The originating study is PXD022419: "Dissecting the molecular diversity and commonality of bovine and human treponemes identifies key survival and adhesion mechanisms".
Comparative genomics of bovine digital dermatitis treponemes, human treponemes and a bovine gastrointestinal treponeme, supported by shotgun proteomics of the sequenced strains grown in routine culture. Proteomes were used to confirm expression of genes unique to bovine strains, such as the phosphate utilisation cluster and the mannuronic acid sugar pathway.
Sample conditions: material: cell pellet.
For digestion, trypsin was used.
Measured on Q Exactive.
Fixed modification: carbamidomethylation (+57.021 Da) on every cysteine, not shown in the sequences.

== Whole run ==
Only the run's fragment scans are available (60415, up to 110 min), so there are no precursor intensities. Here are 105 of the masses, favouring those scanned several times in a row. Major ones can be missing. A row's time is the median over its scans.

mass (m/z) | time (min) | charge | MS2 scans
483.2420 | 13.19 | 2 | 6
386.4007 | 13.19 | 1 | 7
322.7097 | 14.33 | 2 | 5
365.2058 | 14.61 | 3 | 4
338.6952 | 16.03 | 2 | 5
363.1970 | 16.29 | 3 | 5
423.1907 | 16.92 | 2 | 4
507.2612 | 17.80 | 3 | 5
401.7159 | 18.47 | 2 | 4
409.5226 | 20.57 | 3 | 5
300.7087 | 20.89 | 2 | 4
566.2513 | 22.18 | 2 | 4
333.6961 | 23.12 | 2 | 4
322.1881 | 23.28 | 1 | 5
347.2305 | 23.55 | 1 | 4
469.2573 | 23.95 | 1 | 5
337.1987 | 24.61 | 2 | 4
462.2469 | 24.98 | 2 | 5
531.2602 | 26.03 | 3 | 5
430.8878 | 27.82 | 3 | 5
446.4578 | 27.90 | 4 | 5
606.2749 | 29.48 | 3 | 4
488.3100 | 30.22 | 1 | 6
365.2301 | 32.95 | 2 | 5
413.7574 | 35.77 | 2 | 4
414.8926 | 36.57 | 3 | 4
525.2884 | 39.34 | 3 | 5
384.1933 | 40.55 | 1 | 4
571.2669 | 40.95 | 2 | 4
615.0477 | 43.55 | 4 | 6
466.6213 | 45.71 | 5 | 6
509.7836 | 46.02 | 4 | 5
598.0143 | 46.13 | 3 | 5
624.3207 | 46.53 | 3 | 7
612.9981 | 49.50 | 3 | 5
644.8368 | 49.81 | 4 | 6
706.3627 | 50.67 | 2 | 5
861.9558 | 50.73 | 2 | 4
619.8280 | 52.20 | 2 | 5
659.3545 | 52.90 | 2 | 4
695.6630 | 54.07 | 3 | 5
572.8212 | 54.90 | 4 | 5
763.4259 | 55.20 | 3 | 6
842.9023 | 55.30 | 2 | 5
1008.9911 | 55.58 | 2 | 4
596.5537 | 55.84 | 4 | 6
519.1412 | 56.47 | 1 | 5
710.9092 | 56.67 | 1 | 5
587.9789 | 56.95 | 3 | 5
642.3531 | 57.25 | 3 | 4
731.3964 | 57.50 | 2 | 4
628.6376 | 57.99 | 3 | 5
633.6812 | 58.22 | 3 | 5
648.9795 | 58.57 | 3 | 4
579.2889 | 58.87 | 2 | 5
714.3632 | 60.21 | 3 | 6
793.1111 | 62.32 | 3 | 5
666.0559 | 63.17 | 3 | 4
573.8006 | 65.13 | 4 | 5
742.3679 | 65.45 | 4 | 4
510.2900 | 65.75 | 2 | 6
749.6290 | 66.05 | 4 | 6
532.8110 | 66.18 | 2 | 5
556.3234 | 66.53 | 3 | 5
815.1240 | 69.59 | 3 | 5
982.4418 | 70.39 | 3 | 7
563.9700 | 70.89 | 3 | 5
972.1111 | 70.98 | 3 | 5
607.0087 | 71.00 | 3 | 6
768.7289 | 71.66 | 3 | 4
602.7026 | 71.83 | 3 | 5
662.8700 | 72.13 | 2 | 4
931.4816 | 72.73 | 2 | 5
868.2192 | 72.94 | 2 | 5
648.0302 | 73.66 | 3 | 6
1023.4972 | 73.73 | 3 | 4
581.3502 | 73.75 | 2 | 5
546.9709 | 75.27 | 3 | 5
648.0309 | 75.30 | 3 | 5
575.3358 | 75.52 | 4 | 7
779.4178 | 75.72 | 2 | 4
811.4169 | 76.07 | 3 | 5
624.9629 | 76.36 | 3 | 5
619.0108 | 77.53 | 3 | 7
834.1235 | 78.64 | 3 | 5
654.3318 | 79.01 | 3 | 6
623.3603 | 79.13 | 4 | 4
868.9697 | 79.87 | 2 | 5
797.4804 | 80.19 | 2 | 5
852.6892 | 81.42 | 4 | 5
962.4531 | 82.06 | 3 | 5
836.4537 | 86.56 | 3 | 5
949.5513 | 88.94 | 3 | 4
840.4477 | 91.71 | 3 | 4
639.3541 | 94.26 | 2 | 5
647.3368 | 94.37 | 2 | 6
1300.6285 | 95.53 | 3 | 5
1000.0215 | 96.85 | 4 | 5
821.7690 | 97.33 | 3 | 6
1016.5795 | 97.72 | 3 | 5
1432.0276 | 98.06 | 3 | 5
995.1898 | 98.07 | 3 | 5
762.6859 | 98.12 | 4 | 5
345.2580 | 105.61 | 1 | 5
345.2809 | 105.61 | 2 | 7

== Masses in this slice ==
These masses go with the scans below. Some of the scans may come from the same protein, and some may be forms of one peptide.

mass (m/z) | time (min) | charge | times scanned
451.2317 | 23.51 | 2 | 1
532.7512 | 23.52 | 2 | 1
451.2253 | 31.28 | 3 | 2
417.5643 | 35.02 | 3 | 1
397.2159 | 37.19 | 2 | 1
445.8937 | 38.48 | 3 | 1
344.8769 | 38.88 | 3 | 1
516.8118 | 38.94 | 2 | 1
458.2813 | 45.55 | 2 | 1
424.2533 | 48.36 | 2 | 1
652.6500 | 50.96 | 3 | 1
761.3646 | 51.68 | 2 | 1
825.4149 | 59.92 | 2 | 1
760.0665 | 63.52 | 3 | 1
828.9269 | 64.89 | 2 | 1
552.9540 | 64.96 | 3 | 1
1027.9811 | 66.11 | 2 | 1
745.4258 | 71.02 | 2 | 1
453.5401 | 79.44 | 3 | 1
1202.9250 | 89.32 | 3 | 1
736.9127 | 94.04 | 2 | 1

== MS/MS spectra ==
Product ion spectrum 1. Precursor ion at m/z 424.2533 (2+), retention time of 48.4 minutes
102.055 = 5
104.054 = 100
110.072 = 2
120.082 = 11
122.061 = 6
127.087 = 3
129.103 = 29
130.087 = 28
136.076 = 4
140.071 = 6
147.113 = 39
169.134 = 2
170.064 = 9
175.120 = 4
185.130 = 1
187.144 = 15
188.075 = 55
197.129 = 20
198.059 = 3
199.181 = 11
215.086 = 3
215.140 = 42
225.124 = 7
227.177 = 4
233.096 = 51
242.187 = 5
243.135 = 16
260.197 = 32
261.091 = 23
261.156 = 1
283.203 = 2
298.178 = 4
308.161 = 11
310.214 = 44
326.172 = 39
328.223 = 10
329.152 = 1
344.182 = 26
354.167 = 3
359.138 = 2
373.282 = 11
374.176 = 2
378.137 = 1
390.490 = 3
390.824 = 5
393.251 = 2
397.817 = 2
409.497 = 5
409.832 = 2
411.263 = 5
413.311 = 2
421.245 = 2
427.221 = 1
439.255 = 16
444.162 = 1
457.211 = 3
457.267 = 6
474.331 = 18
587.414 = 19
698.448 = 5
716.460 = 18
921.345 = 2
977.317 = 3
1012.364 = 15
First choice: MELTLIK [confident]
From: Alpha-mannosidase (FUT82_03790, A0AAE6ISU0, Treponema phagedenis)
Fragment matches: 104.054 -> imm. M, 233.096 -> a2, 310.214 -> internal LTL-H2O, 215.140 -> internal LT, 147.113 -> y1, 326.172 -> internal ELT-H2O, 260.197 -> y2, 129.103 -> y1-H2O, 130.087 -> y1-NH3, 344.182 -> internal ELT, 261.091 -> b2, 197.129 -> internal LT-H2O, 587.414 -> y5, 474.331 -> y4, 716.460 -> y6, 243.135 -> internal EL, 187.144 -> internal LT-CO, 199.181 -> internal LI-CO, 373.282 -> y3, 328.223 -> internal LTL, 225.124 -> internal EL-H2O, 457.267 -> internal ELTL, 698.448 -> y6-H2O, 102.055 -> imm. E, 242.187 -> y2-H2O, 227.177 -> internal LI, 457.211 -> b4-H2O, 374.176 -> b3

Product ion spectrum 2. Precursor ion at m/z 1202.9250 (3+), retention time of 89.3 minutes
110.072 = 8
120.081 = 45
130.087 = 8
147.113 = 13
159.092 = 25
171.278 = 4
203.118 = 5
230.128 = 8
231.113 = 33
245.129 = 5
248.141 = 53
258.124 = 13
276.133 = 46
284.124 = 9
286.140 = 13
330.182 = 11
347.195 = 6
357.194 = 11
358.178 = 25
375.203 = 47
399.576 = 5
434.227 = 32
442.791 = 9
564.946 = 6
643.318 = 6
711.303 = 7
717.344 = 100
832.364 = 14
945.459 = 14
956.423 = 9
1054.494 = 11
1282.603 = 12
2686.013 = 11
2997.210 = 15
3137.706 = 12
First choice: QFVLGDFSTNTWLVPFAEHEMLVIDPADSAEK [probable]
From: MBL fold metallo-hydrolase (FUT82_05405, A0A0B7GX52, Treponema phagedenis)
Fragment matches: 717.344 -> y7, 248.141 -> a2, 375.203 -> b3, 276.133 -> b2, 120.081 -> imm. F, 434.227 -> y4, 159.092 -> imm. W, 358.178 -> b3-NH3, 832.364 -> y8, 945.459 -> y9, 258.124 -> b2-H2O, 286.140 -> internal LGD, 147.113 -> y1, 357.194 -> b3-H2O, 284.124 -> internal DPA, 130.087 -> y1-NH3, 110.072 -> imm. H, 643.318 -> b6-NH3, 347.195 -> y3, 245.129 -> internal PF

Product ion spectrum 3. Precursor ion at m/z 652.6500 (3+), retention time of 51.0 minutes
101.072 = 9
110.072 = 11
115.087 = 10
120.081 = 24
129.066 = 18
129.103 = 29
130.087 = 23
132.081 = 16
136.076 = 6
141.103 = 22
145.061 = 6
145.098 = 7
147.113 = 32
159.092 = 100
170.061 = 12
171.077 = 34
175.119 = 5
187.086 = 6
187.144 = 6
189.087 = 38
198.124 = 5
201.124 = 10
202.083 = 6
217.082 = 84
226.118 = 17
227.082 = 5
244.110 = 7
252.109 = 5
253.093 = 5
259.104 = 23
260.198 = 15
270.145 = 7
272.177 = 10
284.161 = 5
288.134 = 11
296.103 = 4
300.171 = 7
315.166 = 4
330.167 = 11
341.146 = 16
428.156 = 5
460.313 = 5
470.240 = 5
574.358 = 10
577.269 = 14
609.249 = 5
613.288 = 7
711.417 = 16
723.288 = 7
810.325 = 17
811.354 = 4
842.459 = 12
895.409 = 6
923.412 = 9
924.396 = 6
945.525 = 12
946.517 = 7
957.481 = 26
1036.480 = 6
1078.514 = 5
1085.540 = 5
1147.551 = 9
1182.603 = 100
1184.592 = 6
First choice: TDLWGSNPQDMHNSLIK [confident]
From: MBL fold metallo-hydrolase (FUT82_05405, A0A0B7GX52, Treponema phagedenis)
Fragment matches: 1182.603 -> y10, 159.092 -> imm. W, 217.082 -> b2, 189.087 -> a2, 147.113 -> y1, 129.103 -> y1-H2O, 957.481 -> y8, 130.087 -> y1-NH3, 259.104 -> internal GSN, 226.118 -> internal PQ, 341.146 -> internal PQD, 711.417 -> y6, 260.198 -> y2, 842.459 -> y7, 110.072 -> imm. H, 330.167 -> b3, 574.358 -> y5, 272.177 -> internal LW-CO, 201.124 -> internal SL, 101.072 -> imm. Q, 244.110 -> internal WG, 300.171 -> internal LW, 723.288 -> internal PQDMHN, 202.083 -> internal SN, 187.144 -> y3^2, 145.061 -> internal GS, 609.249 -> internal PQDMH, 198.124 -> internal PQ-CO, 252.109 -> internal HN, 460.313 -> y4, 1085.540 -> y9, 470.240 -> y8-H2O^2, 315.166 -> internal NSL

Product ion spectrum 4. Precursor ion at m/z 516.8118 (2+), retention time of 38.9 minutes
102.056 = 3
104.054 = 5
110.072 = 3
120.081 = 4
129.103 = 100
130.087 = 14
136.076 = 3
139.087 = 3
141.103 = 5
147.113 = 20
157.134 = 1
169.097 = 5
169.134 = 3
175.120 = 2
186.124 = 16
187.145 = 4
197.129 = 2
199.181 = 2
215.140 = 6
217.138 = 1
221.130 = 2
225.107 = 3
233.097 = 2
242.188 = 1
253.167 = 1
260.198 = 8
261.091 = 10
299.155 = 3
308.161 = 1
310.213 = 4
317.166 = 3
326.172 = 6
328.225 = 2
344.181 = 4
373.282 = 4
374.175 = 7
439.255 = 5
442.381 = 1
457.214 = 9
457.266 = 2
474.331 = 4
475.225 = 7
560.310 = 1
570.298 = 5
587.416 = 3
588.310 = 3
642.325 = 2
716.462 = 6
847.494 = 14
Against scan 1, this peptide measures about 185.12 Da heavier. Shared peaks include scan 1's y1, y2, y3, y4, y5 and y6.
First choice: GKMELTLIK [confident]
From: Alpha-mannosidase (FUT82_03790, A0AAE6ISU0, Treponema phagedenis)
Fragment matches: 129.103 -> y1-H2O, 147.113 -> y1, 186.124 -> b2, 130.087 -> y1-NH3, 847.494 -> y7, 260.198 -> y2, 475.225 -> internal MELT, 374.175 -> internal MEL, 326.172 -> internal ELT-H2O, 716.462 -> y6, 104.054 -> imm. M, 169.097 -> b2-NH3, 344.181 -> internal ELT, 310.213 -> internal LTL-H2O, 474.331 -> y4, 373.282 -> y3, 587.416 -> y5, 299.155 -> b3-H2O, 317.166 -> b3, 102.056 -> imm. E, 328.225 -> internal LTL, 457.266 -> internal ELTL, 642.325 -> b6-H2O, 242.188 -> y2-H2O

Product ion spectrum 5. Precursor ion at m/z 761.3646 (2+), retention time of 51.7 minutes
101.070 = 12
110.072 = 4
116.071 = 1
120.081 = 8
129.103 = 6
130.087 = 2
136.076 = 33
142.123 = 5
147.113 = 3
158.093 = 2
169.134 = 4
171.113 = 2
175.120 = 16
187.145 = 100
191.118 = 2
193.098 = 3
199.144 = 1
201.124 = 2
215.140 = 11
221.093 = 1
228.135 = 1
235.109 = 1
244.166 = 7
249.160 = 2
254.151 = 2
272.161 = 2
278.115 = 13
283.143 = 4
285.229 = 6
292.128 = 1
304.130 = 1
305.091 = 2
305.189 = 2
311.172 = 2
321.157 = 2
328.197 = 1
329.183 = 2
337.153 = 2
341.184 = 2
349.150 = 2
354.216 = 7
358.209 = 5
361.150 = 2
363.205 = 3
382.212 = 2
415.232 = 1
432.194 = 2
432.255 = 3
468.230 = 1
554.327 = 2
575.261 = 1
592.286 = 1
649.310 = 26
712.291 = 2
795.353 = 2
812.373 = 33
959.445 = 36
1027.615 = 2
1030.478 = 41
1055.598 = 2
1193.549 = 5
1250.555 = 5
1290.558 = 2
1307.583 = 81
First choice: TIGGYAFYGCTQAI [probable]
From: Leucine-rich repeat domain-containing protein (FUT82_03635, A0AAE6ISS1, Treponema phagedenis)
Fragment matches: 187.145 -> a2, 1307.583 -> y12, 1030.478 -> y9, 959.445 -> y8, 136.076 -> imm. Y, 812.373 -> y7, 649.310 -> y6, 278.115 -> internal GGY, 215.140 -> b2, 120.081 -> imm. F, 244.166 -> a3, 1250.555 -> y11, 1193.549 -> y10, 193.098 -> internal GY-CO, 432.255 -> y4, 1290.558 -> y12-NH3, 272.161 -> b3, 254.151 -> b3-H2O, 795.353 -> y7-NH3, 329.183 -> b4, 311.172 -> b4-H2O, 221.093 -> internal GY, 575.261 -> y5-NH3, 592.286 -> y5, 235.109 -> internal YA, 228.135 -> internal IGG

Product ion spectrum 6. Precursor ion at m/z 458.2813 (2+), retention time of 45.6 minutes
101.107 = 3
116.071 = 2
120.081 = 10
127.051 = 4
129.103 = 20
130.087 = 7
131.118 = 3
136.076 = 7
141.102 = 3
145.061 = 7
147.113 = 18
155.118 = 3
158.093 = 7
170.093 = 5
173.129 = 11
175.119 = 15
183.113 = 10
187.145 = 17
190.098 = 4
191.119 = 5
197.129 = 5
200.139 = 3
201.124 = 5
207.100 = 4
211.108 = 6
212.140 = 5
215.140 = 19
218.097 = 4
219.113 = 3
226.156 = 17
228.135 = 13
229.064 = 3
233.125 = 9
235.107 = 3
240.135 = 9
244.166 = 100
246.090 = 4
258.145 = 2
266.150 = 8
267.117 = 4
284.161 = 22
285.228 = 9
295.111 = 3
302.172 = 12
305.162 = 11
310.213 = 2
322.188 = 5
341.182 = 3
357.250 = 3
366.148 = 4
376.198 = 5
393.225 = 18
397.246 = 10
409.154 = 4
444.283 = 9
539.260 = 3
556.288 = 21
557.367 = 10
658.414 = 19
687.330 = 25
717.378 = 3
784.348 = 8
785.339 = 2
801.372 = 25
First choice: GSLTLSIPK [confident]
From: Alpha-mannosidase (FUT82_03790, A0AAE6ISU0, Treponema phagedenis)
Fragment matches: 244.166 -> y2, 284.161 -> internal SLT-H2O, 129.103 -> y1-H2O, 658.414 -> y6, 147.113 -> y1, 226.156 -> y2-H2O, 302.172 -> internal SLT, 557.367 -> y5, 240.135 -> b3-H2O, 444.283 -> y4, 130.087 -> y1-NH3, 145.061 -> b2, 127.051 -> b2-H2O, 357.250 -> y3, 101.107 -> imm. K, 341.182 -> b4-H2O, 258.145 -> b3
Likely interfering peptide: INMYAFR/2 at m/z 457.73, with 175.119 -> y1, 228.135 -> b2, 322.188 -> y2, 393.225 -> y3, 556.288 -> y4, 687.330 -> y5, 801.372 -> y6

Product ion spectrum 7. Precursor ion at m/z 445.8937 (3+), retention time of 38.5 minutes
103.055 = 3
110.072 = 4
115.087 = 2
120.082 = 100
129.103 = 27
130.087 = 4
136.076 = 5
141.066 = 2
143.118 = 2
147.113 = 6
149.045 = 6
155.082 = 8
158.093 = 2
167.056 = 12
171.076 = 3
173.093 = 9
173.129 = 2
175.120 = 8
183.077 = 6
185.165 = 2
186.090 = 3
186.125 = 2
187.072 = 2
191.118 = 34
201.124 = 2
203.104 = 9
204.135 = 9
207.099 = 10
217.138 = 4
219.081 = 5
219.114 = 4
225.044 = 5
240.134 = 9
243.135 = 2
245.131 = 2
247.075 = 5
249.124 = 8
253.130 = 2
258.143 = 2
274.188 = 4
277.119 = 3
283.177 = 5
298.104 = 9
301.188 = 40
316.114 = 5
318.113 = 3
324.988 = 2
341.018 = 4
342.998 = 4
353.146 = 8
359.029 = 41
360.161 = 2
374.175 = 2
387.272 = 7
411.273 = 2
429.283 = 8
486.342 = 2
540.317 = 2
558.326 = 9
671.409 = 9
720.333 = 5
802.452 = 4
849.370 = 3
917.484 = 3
First choice: AFEADMLEKPGK [confident]
From: Alpha-mannosidase (FUT82_03790, A0AAE6ISU0, Treponema phagedenis)
Fragment matches: 120.082 -> imm. F, 301.188 -> y3, 191.118 -> a2, 129.103 -> y1-H2O, 671.409 -> y6, 298.104 -> internal EAD-H2O, 204.135 -> y2, 558.326 -> y5, 429.283 -> y4, 249.124 -> internal FE-CO, 155.082 -> internal PG, 147.113 -> y1, 219.081 -> internal DM-CO, 247.075 -> internal DM, 316.114 -> internal EAD, 283.177 -> y3-H2O, 219.114 -> b2, 802.452 -> y7, 217.138 -> internal ML-CO, 130.087 -> y1-NH3, 318.113 -> internal ADM, 277.119 -> internal FE, 917.484 -> y8, 243.135 -> internal LE, 245.131 -> internal ML, 187.072 -> internal AD, 186.125 -> y2-H2O, 540.317 -> y5-H2O, 374.175 -> internal MLE, 360.161 -> internal DML, 411.273 -> y4-H2O

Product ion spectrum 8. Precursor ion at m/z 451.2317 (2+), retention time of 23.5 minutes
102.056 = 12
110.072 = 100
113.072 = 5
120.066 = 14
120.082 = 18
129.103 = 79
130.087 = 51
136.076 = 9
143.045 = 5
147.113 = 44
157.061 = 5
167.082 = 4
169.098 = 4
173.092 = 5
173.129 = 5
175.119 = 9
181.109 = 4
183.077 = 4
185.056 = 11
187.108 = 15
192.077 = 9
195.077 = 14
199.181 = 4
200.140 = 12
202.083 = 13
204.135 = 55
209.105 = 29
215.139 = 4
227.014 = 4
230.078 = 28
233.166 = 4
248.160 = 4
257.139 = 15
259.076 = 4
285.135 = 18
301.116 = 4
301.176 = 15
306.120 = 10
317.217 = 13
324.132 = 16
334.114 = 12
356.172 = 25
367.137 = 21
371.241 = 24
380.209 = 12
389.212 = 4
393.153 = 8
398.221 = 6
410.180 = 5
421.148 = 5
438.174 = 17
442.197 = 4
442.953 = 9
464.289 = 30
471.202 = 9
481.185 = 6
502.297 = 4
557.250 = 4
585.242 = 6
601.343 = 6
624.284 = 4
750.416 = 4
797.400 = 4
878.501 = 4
First choice: NDAHFLGK [confident]
From: MBL fold metallo-hydrolase (FUT82_05405, A0A0B7GX52, Treponema phagedenis)
Fragment matches: 110.072 -> imm. H, 129.103 -> y1-H2O, 204.135 -> y2, 130.087 -> y1-NH3, 147.113 -> y1, 464.289 -> y4, 209.105 -> internal AH, 230.078 -> b2, 356.172 -> internal AHF, 120.082 -> imm. F, 285.135 -> internal HF, 438.174 -> b4, 324.132 -> internal DAH, 187.108 -> y2-NH3, 257.139 -> internal HF-CO, 301.176 -> y5^2, 202.083 -> a2, 317.217 -> y3, 471.202 -> internal DAHF, 601.343 -> y5, 398.221 -> internal HFL, 585.242 -> b5, 421.148 -> b4-NH3, 410.180 -> a4, 181.109 -> internal AH-CO, 557.250 -> a5, 301.116 -> b3

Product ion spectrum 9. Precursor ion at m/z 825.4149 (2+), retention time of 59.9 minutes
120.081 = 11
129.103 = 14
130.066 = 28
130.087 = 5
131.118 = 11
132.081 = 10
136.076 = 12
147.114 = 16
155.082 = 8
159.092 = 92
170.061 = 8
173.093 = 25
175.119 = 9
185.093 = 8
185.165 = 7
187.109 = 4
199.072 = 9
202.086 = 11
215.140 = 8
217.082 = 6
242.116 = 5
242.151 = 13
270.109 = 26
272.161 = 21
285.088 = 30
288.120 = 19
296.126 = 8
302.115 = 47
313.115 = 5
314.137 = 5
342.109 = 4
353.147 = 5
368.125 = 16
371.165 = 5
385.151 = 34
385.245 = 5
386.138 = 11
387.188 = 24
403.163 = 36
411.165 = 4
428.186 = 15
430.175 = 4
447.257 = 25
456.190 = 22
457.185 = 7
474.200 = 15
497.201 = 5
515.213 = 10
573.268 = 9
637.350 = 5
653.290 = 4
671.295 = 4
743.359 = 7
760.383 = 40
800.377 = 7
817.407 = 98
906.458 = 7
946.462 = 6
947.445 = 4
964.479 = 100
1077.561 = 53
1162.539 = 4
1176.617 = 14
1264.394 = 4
First choice: WDTAVIFGPSENSVK [confident]
From: Alanine racemase (alr, A0A0B7GU37, Treponema phagedenis)
Fragment matches: 964.479 -> y9, 817.407 -> y8, 159.092 -> imm. W, 1077.561 -> y10, 302.115 -> b2, 760.383 -> y7, 403.163 -> b3, 385.151 -> b3-H2O, 270.109 -> internal DTA-H2O, 173.093 -> internal TA, 447.257 -> y4, 387.188 -> internal DTAV, 456.190 -> b4-H2O, 272.161 -> internal TAV, 288.120 -> internal DTA, 147.114 -> y1, 474.200 -> b4, 129.103 -> y1-H2O, 120.081 -> imm. F, 515.213 -> internal PSENS, 199.072 -> internal DT-H2O, 573.268 -> b5, 155.082 -> internal GP, 296.126 -> internal PSE-H2O, 185.093 -> internal PS, 800.377 -> y8-NH3, 743.359 -> y7-NH3, 217.082 -> internal DT, 946.462 -> y9-H2O, 314.137 -> internal PSE, 242.116 -> internal GPS, 385.245 -> internal TAVI, 130.087 -> y1-NH3, 187.109 -> internal SV, 947.445 -> y9-NH3

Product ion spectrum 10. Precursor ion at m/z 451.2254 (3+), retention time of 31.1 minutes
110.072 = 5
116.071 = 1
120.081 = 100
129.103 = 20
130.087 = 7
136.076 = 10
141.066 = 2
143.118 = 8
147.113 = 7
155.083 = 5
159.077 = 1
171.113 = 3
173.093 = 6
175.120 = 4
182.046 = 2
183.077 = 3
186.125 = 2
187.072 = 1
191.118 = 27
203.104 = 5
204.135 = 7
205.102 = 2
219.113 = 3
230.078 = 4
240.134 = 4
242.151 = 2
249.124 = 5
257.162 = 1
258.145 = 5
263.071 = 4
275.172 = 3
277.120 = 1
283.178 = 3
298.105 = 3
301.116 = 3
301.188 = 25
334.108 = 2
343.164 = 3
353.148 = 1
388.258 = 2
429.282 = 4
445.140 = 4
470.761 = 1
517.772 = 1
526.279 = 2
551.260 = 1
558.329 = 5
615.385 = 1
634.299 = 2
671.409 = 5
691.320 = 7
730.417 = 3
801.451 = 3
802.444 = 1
Against scan 7, this peptide measures about 16.00 Da heavier. Recurring here: scan 7's b2, y1, y2, y3, y4, y5 and y6.
First choice: AFEADM(ox)LEKPGK [confident]
From: Alpha-mannosidase (FUT82_03790, A0AAE6ISU0, Treponema phagedenis)
Fragment matches: 120.081 -> imm. F, 191.118 -> a2, 301.188 -> y3, 129.103 -> y1-H2O, 204.135 -> y2, 147.113 -> y1, 130.087 -> y1-NH3, 558.329 -> y5, 258.145 -> internal EK, 155.083 -> internal PG, 249.124 -> internal FE-CO, 671.409 -> y6, 240.134 -> internal EK-H2O, 429.282 -> y4, 263.071 -> internal DM(ox), 219.113 -> b2, 283.178 -> y3-H2O, 334.108 -> internal ADM(ox), 186.125 -> y2-H2O, 159.077 -> internal AD-CO, 277.120 -> internal FE, 187.072 -> internal AD

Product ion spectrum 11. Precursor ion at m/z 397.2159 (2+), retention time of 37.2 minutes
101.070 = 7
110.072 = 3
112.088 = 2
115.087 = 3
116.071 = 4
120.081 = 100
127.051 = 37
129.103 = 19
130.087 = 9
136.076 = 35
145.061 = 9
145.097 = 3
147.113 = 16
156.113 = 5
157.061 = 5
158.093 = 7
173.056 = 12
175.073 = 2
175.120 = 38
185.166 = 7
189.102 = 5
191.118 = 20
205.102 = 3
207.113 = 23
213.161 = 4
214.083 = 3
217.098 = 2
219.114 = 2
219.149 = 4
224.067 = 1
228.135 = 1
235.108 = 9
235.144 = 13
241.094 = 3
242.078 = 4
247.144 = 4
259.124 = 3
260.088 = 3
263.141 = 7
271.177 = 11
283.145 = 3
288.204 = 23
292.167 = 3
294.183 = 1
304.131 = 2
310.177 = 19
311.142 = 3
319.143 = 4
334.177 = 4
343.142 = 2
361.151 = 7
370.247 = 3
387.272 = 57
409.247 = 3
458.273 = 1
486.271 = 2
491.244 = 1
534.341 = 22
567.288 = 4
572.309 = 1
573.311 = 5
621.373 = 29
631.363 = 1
First choice: GDSFVLR [confident]
From: Alpha-mannosidase (FUT82_03790, A0AAE6ISU0, Treponema phagedenis)
Fragment matches: 120.081 -> imm. F, 387.272 -> y3, 175.120 -> y1, 621.373 -> y5, 288.204 -> y2, 207.113 -> internal SF-CO, 534.341 -> y4, 173.056 -> b2, 271.177 -> y2-NH3, 235.108 -> internal SF, 145.061 -> a2, 158.093 -> y1-NH3, 185.166 -> internal VL-CO, 334.177 -> internal SFV, 219.149 -> internal FV-CO, 213.161 -> internal VL, 247.144 -> internal FV, 242.078 -> b3-H2O, 260.088 -> b3, 370.247 -> y3-NH3, 112.088 -> imm. R-NH3, 217.098 -> internal SF-H2O

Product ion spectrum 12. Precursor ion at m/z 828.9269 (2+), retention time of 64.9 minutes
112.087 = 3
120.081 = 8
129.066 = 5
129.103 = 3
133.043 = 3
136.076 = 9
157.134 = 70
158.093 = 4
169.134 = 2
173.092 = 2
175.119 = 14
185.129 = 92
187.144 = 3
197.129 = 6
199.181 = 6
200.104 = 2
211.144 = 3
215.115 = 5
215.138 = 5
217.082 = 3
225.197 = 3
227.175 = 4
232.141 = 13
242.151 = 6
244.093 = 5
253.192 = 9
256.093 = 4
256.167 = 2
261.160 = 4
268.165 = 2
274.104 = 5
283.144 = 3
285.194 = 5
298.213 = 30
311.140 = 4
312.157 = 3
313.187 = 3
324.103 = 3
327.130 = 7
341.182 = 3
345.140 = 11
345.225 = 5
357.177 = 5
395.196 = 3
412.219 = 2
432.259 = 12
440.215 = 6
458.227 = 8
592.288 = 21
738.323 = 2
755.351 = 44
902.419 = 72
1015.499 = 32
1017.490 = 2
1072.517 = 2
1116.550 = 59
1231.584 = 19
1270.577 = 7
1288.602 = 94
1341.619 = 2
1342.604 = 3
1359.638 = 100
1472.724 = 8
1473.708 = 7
First choice: ALIAGDTLFYCSIGR [confident]
From: MBL fold metallo-hydrolase (FUT82_05405, A0A0B7GX52, Treponema phagedenis)
Fragment matches: 1359.638 -> y12, 1288.602 -> y11, 185.129 -> b2, 902.419 -> y7, 157.134 -> a2, 1116.550 -> y9, 755.351 -> y6, 1015.499 -> y8, 298.213 -> b3, 592.288 -> y5, 1231.584 -> y10, 175.119 -> y1, 232.141 -> y2, 432.259 -> y4, 345.140 -> internal AGDT, 136.076 -> imm. Y, 1472.724 -> y13, 120.081 -> imm. F, 199.181 -> internal LI-CO, 197.129 -> internal TL-H2O, 242.151 -> internal IAG, 274.104 -> internal GDT, 215.138 -> internal TL, 215.115 -> y2-NH3, 357.177 -> internal IAGD, 129.066 -> internal AG, 244.093 -> internal AGD, 345.225 -> y3, 311.140 -> internal FY, 256.093 -> internal GDT-H2O, 158.093 -> y1-NH3, 227.175 -> internal LI, 261.160 -> internal LF, 187.144 -> internal TL-CO, 217.082 -> internal DT, 283.144 -> internal FY-CO, 112.087 -> imm. R-NH3, 324.103 -> internal YC, 133.043 -> imm. C(cam), 1342.604 -> y12-NH3, 1341.619 -> y12-H2O, 738.323 -> y6-NH3

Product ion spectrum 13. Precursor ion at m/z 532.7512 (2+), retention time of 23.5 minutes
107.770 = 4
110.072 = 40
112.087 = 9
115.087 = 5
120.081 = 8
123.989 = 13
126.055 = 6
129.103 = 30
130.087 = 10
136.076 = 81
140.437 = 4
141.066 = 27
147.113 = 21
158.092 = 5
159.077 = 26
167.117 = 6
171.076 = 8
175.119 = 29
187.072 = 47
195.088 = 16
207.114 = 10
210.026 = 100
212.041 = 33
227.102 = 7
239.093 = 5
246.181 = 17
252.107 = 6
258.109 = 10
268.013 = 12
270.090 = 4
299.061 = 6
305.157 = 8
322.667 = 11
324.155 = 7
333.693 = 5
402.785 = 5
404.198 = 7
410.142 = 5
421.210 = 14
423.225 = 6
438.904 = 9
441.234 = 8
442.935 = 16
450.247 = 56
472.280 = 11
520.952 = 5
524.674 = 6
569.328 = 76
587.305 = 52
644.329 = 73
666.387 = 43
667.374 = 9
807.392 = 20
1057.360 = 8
First choice: ADAYGHGAFR [confident]
From: Alanine racemase (alr, A0A0B7GU37, Treponema phagedenis)
Fragment matches: 136.076 -> imm. Y, 644.329 -> y6, 450.247 -> y4, 587.305 -> y5, 187.072 -> b2, 110.072 -> imm. H, 175.119 -> y1, 159.077 -> a2, 807.392 -> y7, 195.088 -> internal GH, 322.667 -> y6^2, 258.109 -> b3, 112.087 -> imm. R-NH3, 120.081 -> imm. F, 404.198 -> y7^2, 252.107 -> internal GHG, 158.092 -> y1-NH3

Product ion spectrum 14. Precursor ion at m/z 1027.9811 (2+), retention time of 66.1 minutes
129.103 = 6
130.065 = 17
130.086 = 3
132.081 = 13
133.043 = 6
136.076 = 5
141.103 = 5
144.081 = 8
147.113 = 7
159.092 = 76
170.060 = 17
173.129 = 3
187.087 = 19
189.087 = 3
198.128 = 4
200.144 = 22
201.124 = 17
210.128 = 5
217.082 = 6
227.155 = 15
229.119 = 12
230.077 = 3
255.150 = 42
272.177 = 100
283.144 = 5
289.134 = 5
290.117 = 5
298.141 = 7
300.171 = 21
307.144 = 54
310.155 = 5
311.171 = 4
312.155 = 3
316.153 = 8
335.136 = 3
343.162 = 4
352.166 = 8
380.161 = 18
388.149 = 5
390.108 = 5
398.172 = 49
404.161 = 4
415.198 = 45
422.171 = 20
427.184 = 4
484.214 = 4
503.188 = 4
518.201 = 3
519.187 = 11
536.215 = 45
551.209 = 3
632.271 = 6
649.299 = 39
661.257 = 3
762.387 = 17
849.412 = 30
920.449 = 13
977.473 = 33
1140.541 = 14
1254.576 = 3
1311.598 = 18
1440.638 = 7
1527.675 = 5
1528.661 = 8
First choice: WIDLSEGNYGASLLNDCK [confident]
From: Alpha-mannosidase (FUT82_03790, A0AAE6ISU0, Treponema phagedenis)
Fragment matches: 272.177 -> a2, 159.092 -> imm. W, 307.144 -> y2, 415.198 -> b3, 536.215 -> y4, 649.299 -> y5, 977.473 -> y9, 849.412 -> y7, 300.171 -> b2, 422.171 -> y3, 1311.598 -> y12, 201.124 -> internal LS, 762.387 -> y6, 1140.541 -> y10, 920.449 -> y8, 229.119 -> internal ID, 519.187 -> y4-NH3, 316.153 -> internal DLS, 1440.638 -> y13, 147.113 -> y1, 298.141 -> internal DLS-H2O, 217.082 -> internal SE, 129.103 -> y1-H2O, 632.271 -> y5-NH3, 133.043 -> imm. C(cam), 136.076 -> imm. Y, 289.134 -> y2-H2O, 390.108 -> internal NDC, 290.117 -> y2-NH3, 1527.675 -> y14, 388.149 -> internal SEGN, 343.162 -> internal LND, 404.161 -> y3-H2O, 335.136 -> internal GNY, 230.077 -> internal ND, 518.201 -> y4-H2O, 1254.576 -> y11, 173.129 -> internal LS-CO, 189.087 -> internal SE-CO, 130.086 -> y1-NH3

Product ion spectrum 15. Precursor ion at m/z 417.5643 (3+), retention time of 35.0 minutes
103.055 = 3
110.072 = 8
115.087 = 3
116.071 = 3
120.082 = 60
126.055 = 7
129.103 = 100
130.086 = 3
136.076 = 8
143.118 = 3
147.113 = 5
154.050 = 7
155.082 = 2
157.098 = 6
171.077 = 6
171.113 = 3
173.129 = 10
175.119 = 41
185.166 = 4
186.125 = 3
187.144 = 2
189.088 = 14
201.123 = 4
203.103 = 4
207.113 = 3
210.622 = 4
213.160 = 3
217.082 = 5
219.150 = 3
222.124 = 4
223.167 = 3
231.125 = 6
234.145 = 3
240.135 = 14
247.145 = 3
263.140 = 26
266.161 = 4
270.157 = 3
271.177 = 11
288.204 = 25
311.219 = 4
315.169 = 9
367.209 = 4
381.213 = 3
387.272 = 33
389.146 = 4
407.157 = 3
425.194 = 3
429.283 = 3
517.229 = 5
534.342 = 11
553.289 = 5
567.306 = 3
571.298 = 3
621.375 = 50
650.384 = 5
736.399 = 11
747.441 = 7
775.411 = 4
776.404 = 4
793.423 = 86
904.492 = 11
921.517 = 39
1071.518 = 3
Relative to scan 11, the neutral mass is about 457.25 Da heavier. The peaks in common include scan 11's y1, y2, y3, y4 and y5.
First choice: LSEKGDSFVLR [confident]
From: Alpha-mannosidase (FUT82_03790, A0AAE6ISU0, Treponema phagedenis)
Fragment matches: 793.423 -> y7, 120.082 -> imm. F, 621.375 -> y5, 175.119 -> y1, 921.517 -> y8, 387.272 -> y3, 288.204 -> y2, 189.088 -> internal SE-CO, 534.342 -> y4, 271.177 -> y2-NH3, 904.492 -> y8-NH3, 736.399 -> y6, 173.129 -> a2, 315.169 -> internal EKG, 217.082 -> internal SE, 185.166 -> internal VL-CO, 775.411 -> y7-H2O, 201.123 -> b2, 186.125 -> internal KG, 219.150 -> internal FV-CO, 407.157 -> internal GDSF, 213.160 -> internal VL, 247.145 -> internal FV

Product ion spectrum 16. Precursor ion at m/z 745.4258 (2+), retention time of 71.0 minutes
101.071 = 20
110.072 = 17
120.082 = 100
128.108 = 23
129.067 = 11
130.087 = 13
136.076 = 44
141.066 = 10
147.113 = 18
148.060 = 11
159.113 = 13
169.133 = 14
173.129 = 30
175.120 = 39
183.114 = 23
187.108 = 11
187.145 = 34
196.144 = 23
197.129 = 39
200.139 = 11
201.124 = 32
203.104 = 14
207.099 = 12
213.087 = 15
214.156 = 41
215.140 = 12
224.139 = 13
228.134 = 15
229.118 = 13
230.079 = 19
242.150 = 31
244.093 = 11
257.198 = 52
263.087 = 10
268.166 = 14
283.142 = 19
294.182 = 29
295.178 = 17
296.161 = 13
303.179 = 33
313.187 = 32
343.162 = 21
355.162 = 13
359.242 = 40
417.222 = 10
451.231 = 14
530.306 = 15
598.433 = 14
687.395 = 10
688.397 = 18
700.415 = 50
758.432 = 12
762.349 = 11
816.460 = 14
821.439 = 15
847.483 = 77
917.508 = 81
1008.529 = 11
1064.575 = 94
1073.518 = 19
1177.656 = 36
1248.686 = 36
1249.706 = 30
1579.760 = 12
First choice: QLALFTQTLDALR [confident]
From: Alanine racemase (alr, A0A0B7GU37, Treponema phagedenis)
Fragment matches: 120.082 -> imm. F, 1064.575 -> y9, 917.508 -> y8, 214.156 -> a2, 359.242 -> y3, 175.120 -> y1, 1248.686 -> y11, 1177.656 -> y10, 313.187 -> b3, 242.150 -> b2, 101.071 -> a1, 688.397 -> y6, 295.178 -> b3-H2O, 816.460 -> y7, 224.139 -> b2-H2O, 296.161 -> b3-NH3
Likely interfering peptide: VSVEGPQEFQGNIFGLINQR/3 at m/z 744.72, with 187.108 -> b2, 303.179 -> y2, 417.222 -> y3, 530.306 -> y4, 700.415 -> y6, 847.483 -> y7

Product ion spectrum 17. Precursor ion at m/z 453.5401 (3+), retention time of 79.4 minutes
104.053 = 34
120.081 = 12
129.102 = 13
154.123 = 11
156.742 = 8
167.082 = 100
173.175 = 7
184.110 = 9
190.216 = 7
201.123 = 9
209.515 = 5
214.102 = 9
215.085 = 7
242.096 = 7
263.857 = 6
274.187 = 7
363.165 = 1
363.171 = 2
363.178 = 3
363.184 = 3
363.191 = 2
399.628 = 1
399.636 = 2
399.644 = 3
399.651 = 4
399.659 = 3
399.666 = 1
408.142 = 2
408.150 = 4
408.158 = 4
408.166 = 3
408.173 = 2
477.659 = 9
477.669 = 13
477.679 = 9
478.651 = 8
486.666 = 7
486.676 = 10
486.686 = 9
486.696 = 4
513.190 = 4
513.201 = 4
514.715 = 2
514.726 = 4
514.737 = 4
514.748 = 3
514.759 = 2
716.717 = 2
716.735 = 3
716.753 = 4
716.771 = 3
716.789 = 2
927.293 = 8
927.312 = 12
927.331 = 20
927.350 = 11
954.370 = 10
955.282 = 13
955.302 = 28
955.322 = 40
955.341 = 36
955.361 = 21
First choice: YAQDFPDEFAR [possible]
From: 3-oxo-5-alpha-steroid 4-dehydrogenase 1 (HMPREF9195_01113, A0AA87NSE5, Treponema medium), if the peptide is right
Fragment matches: 120.081 -> imm. F, 363.165 -> b3

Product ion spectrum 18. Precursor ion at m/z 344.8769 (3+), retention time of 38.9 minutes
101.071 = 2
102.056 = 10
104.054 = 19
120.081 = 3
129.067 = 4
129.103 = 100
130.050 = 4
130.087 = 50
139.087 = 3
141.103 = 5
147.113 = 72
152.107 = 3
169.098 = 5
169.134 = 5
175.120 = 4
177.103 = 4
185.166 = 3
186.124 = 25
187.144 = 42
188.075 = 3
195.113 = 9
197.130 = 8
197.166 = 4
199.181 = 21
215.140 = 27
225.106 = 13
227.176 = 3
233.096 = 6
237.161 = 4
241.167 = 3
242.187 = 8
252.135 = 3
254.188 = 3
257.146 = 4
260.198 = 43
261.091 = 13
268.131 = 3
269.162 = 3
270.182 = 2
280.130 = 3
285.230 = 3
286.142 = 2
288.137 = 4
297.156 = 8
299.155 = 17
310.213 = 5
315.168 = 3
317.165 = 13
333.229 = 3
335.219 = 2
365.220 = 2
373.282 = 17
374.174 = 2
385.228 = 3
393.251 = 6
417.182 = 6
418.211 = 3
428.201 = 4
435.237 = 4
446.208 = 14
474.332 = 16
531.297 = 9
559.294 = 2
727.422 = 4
The same neutral mass as scan 4, in a different charge state and at about the same time. The peaks in common include that scan's b2, b3, y1, y2, y3 and y4.
First choice: GKMELTLIK [confident]
From: Alpha-mannosidase (FUT82_03790, A0AAE6ISU0, Treponema phagedenis)
Fragment matches: 129.103 -> y1-H2O, 147.113 -> y1, 130.087 -> y1-NH3, 260.198 -> y2, 187.144 -> y3^2, 215.140 -> internal LT, 186.124 -> b2, 199.181 -> internal LI-CO, 104.054 -> imm. M, 373.282 -> y3, 299.155 -> b3-H2O, 474.332 -> y4, 446.208 -> b4, 261.091 -> internal ME, 317.165 -> b3, 102.056 -> imm. E, 531.297 -> a5, 197.130 -> internal LT-H2O, 242.187 -> y2-H2O, 233.096 -> internal ME-CO, 169.098 -> b2-NH3, 428.201 -> b4-H2O, 227.176 -> internal LI, 418.211 -> a4, 559.294 -> b5, 374.174 -> internal MEL

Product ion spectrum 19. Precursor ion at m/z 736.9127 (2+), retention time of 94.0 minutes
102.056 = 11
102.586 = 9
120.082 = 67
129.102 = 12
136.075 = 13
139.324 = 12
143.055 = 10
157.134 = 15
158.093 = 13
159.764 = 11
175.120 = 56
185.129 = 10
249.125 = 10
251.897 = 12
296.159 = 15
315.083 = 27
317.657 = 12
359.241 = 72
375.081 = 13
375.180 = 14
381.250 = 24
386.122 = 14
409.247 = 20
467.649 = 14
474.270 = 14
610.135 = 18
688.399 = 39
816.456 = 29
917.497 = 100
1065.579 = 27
Relative to scan 16, this peptide measures about 17.03 Da lighter. Recurring here: scan 16's y1, y3, y6, y7 and y8. Moved by the same mass: that scan's b3 to 296.159.
First choice: (pyro)-QLALFTQTLDALR [confident]
From: Alanine racemase (alr, A0A0B7GU37, Treponema phagedenis)
Fragment matches: 917.497 -> y8, 359.241 -> y3, 120.082 -> imm. F, 175.120 -> y1, 688.399 -> y6, 816.456 -> y7, 381.250 -> a4, 409.247 -> b4, 157.134 -> internal LA-CO, 296.159 -> b3, 474.270 -> y4, 158.093 -> y1-NH3, 249.125 -> internal FT, 185.129 -> internal LA

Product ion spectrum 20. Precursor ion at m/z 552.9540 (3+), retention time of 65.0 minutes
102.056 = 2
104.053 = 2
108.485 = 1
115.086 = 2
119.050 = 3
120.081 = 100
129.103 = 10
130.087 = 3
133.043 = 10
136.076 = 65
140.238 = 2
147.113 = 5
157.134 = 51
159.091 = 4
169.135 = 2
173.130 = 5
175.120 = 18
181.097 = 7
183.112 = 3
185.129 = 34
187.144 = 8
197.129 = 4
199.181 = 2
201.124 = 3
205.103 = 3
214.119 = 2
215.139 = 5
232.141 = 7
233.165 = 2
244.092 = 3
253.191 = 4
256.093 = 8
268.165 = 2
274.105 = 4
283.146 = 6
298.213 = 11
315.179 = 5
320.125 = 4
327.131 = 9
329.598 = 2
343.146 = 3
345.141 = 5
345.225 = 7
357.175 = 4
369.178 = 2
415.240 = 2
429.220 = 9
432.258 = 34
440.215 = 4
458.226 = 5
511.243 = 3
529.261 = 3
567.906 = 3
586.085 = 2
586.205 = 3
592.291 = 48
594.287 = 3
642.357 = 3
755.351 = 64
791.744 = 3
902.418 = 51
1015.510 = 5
The same neutral mass as scan 12, at another charge and at about the same time. The peaks in common include scan 12's y1, y2, y3, y4, y5, y6, y7 and y8.
First choice: ALIAGDTLFYCSIGR [confident]
From: MBL fold metallo-hydrolase (FUT82_05405, A0A0B7GX52, Treponema phagedenis)
Fragment matches: 120.081 -> imm. F, 136.076 -> imm. Y, 755.351 -> y6, 902.418 -> y7, 157.134 -> a2, 592.291 -> y5, 185.129 -> b2, 432.258 -> y4, 175.120 -> y1, 298.213 -> b3, 133.043 -> imm. C(cam), 187.144 -> internal TL-CO, 256.093 -> internal GDT-H2O, 345.225 -> y3, 232.141 -> y2, 1015.510 -> y8, 215.139 -> internal TL, 345.141 -> internal AGDT, 173.130 -> internal SI-CO, 197.129 -> internal TL-H2O, 274.105 -> internal GDT, 357.175 -> internal IAGD, 201.124 -> internal SI, 244.092 -> internal AGD, 183.112 -> internal SI-H2O, 369.178 -> y6-H2O^2

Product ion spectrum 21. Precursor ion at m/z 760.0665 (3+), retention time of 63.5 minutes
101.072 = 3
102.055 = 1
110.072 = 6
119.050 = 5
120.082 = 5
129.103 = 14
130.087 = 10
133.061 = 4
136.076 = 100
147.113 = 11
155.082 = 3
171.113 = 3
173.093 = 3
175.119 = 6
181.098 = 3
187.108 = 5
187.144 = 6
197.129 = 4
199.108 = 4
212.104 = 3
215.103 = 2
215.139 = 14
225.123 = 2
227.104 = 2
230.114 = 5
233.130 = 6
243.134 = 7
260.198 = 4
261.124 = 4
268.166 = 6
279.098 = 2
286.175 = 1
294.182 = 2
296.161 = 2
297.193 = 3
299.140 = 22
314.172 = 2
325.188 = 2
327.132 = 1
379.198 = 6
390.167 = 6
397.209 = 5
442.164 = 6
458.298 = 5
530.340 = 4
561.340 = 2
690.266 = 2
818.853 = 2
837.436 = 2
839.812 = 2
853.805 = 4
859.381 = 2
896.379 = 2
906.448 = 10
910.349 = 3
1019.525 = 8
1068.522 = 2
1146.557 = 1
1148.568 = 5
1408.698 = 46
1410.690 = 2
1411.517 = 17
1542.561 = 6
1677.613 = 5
First choice: ELATIAGTIPYEITCDINKR [probable]
From: Alanine racemase (alr, A0A0B7GU37, Treponema phagedenis)
Fragment matches: 136.076 -> imm. Y, 1408.698 -> y11, 215.139 -> a2, 906.448 -> y7, 1019.525 -> y8, 243.134 -> b2, 175.119 -> y1, 390.167 -> internal PYE, 233.130 -> internal PY-CO, 230.114 -> internal AGT, 1148.568 -> y9, 397.209 -> b4-H2O, 530.340 -> y4, 261.124 -> internal PY, 155.082 -> internal AT-H2O, 173.093 -> internal AT, 212.104 -> internal AGT-H2O, 314.172 -> b3, 225.123 -> b2-H2O, 296.161 -> b3-H2O, 102.055 -> a1, 286.175 -> a3

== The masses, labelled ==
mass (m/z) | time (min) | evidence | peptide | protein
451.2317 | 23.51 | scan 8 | NDAHFLGK | MBL fold metallo-hydrolase (A0A0B7GX52)
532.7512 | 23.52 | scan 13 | ADAYGHGAFR | alr
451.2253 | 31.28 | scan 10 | AFEADM(ox)LEKPGK | Alpha-mannosidase (A0AAE6ISU0)
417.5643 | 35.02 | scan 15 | LSEKGDSFVLR | Alpha-mannosidase (A0AAE6ISU0)
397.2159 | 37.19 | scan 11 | GDSFVLR | Alpha-mannosidase (A0AAE6ISU0)
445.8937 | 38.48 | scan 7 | AFEADMLEKPGK | Alpha-mannosidase (A0AAE6ISU0)
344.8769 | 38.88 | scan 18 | GKMELTLIK | Alpha-mannosidase (A0AAE6ISU0)
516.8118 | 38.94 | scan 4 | GKMELTLIK | Alpha-mannosidase (A0AAE6ISU0)
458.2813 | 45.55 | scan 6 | GSLTLSIPK | Alpha-mannosidase (A0AAE6ISU0)
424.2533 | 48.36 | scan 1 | MELTLIK | Alpha-mannosidase (A0AAE6ISU0)
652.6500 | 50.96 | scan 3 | TDLWGSNPQDMHNSLIK | MBL fold metallo-hydrolase (A0A0B7GX52)
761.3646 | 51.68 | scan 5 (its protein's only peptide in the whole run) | TIGGYAFYGCTQAI | Leucine-rich repeat domain-containing protein (A0AAE6ISS1) (rests on one peptide)
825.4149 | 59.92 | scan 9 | WDTAVIFGPSENSVK | alr
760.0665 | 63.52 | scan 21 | ELATIAGTIPYEITCDINKR | alr
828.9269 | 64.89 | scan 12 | ALIAGDTLFYCSIGR | MBL fold metallo-hydrolase (A0A0B7GX52)
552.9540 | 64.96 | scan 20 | ALIAGDTLFYCSIGR | MBL fold metallo-hydrolase (A0A0B7GX52)
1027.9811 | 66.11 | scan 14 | WIDLSEGNYGASLLNDCK | Alpha-mannosidase (A0AAE6ISU0)
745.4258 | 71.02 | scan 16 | QLALFTQTLDALR | alr
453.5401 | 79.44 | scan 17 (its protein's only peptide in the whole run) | YAQDFPDEFAR (uncertain) | 3-oxo-5-alpha-steroid 4-dehydrogenase 1 (A0AA87NSE5), if the peptide is right (rests on one peptide)
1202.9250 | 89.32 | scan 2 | QFVLGDFSTNTWLVPFAEHEMLVIDPADSAEK | MBL fold metallo-hydrolase (A0A0B7GX52)
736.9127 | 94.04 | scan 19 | (pyro)-QLALFTQTLDALR | alr

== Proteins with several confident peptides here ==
- Scans 1, 4, 6, 7, 10, 11, 14, 15 and 18: 7 peptides of Alpha-mannosidase (FUT82_03790, A0AAE6ISU0, Treponema phagedenis). These scans cover residues 865-882, 890-898, 972-982, 991-999 and 1004-1015 of its 1040 residues.
- Scans 2, 3, 8, 12 and 20: 4 peptides of MBL fold metallo-hydrolase (FUT82_05405, A0A0B7GX52, Treponema phagedenis). These scans cover residues 5-36, 81-88 and 152-183 of its 210 residues.
- Scans 9, 13, 16, 19 and 21: 4 peptides of Alanine racemase (alr, A0A0B7GU37, Treponema phagedenis). These scans cover residues 36-45, 180-192, 329-343 and 349-368 of its 379 residues.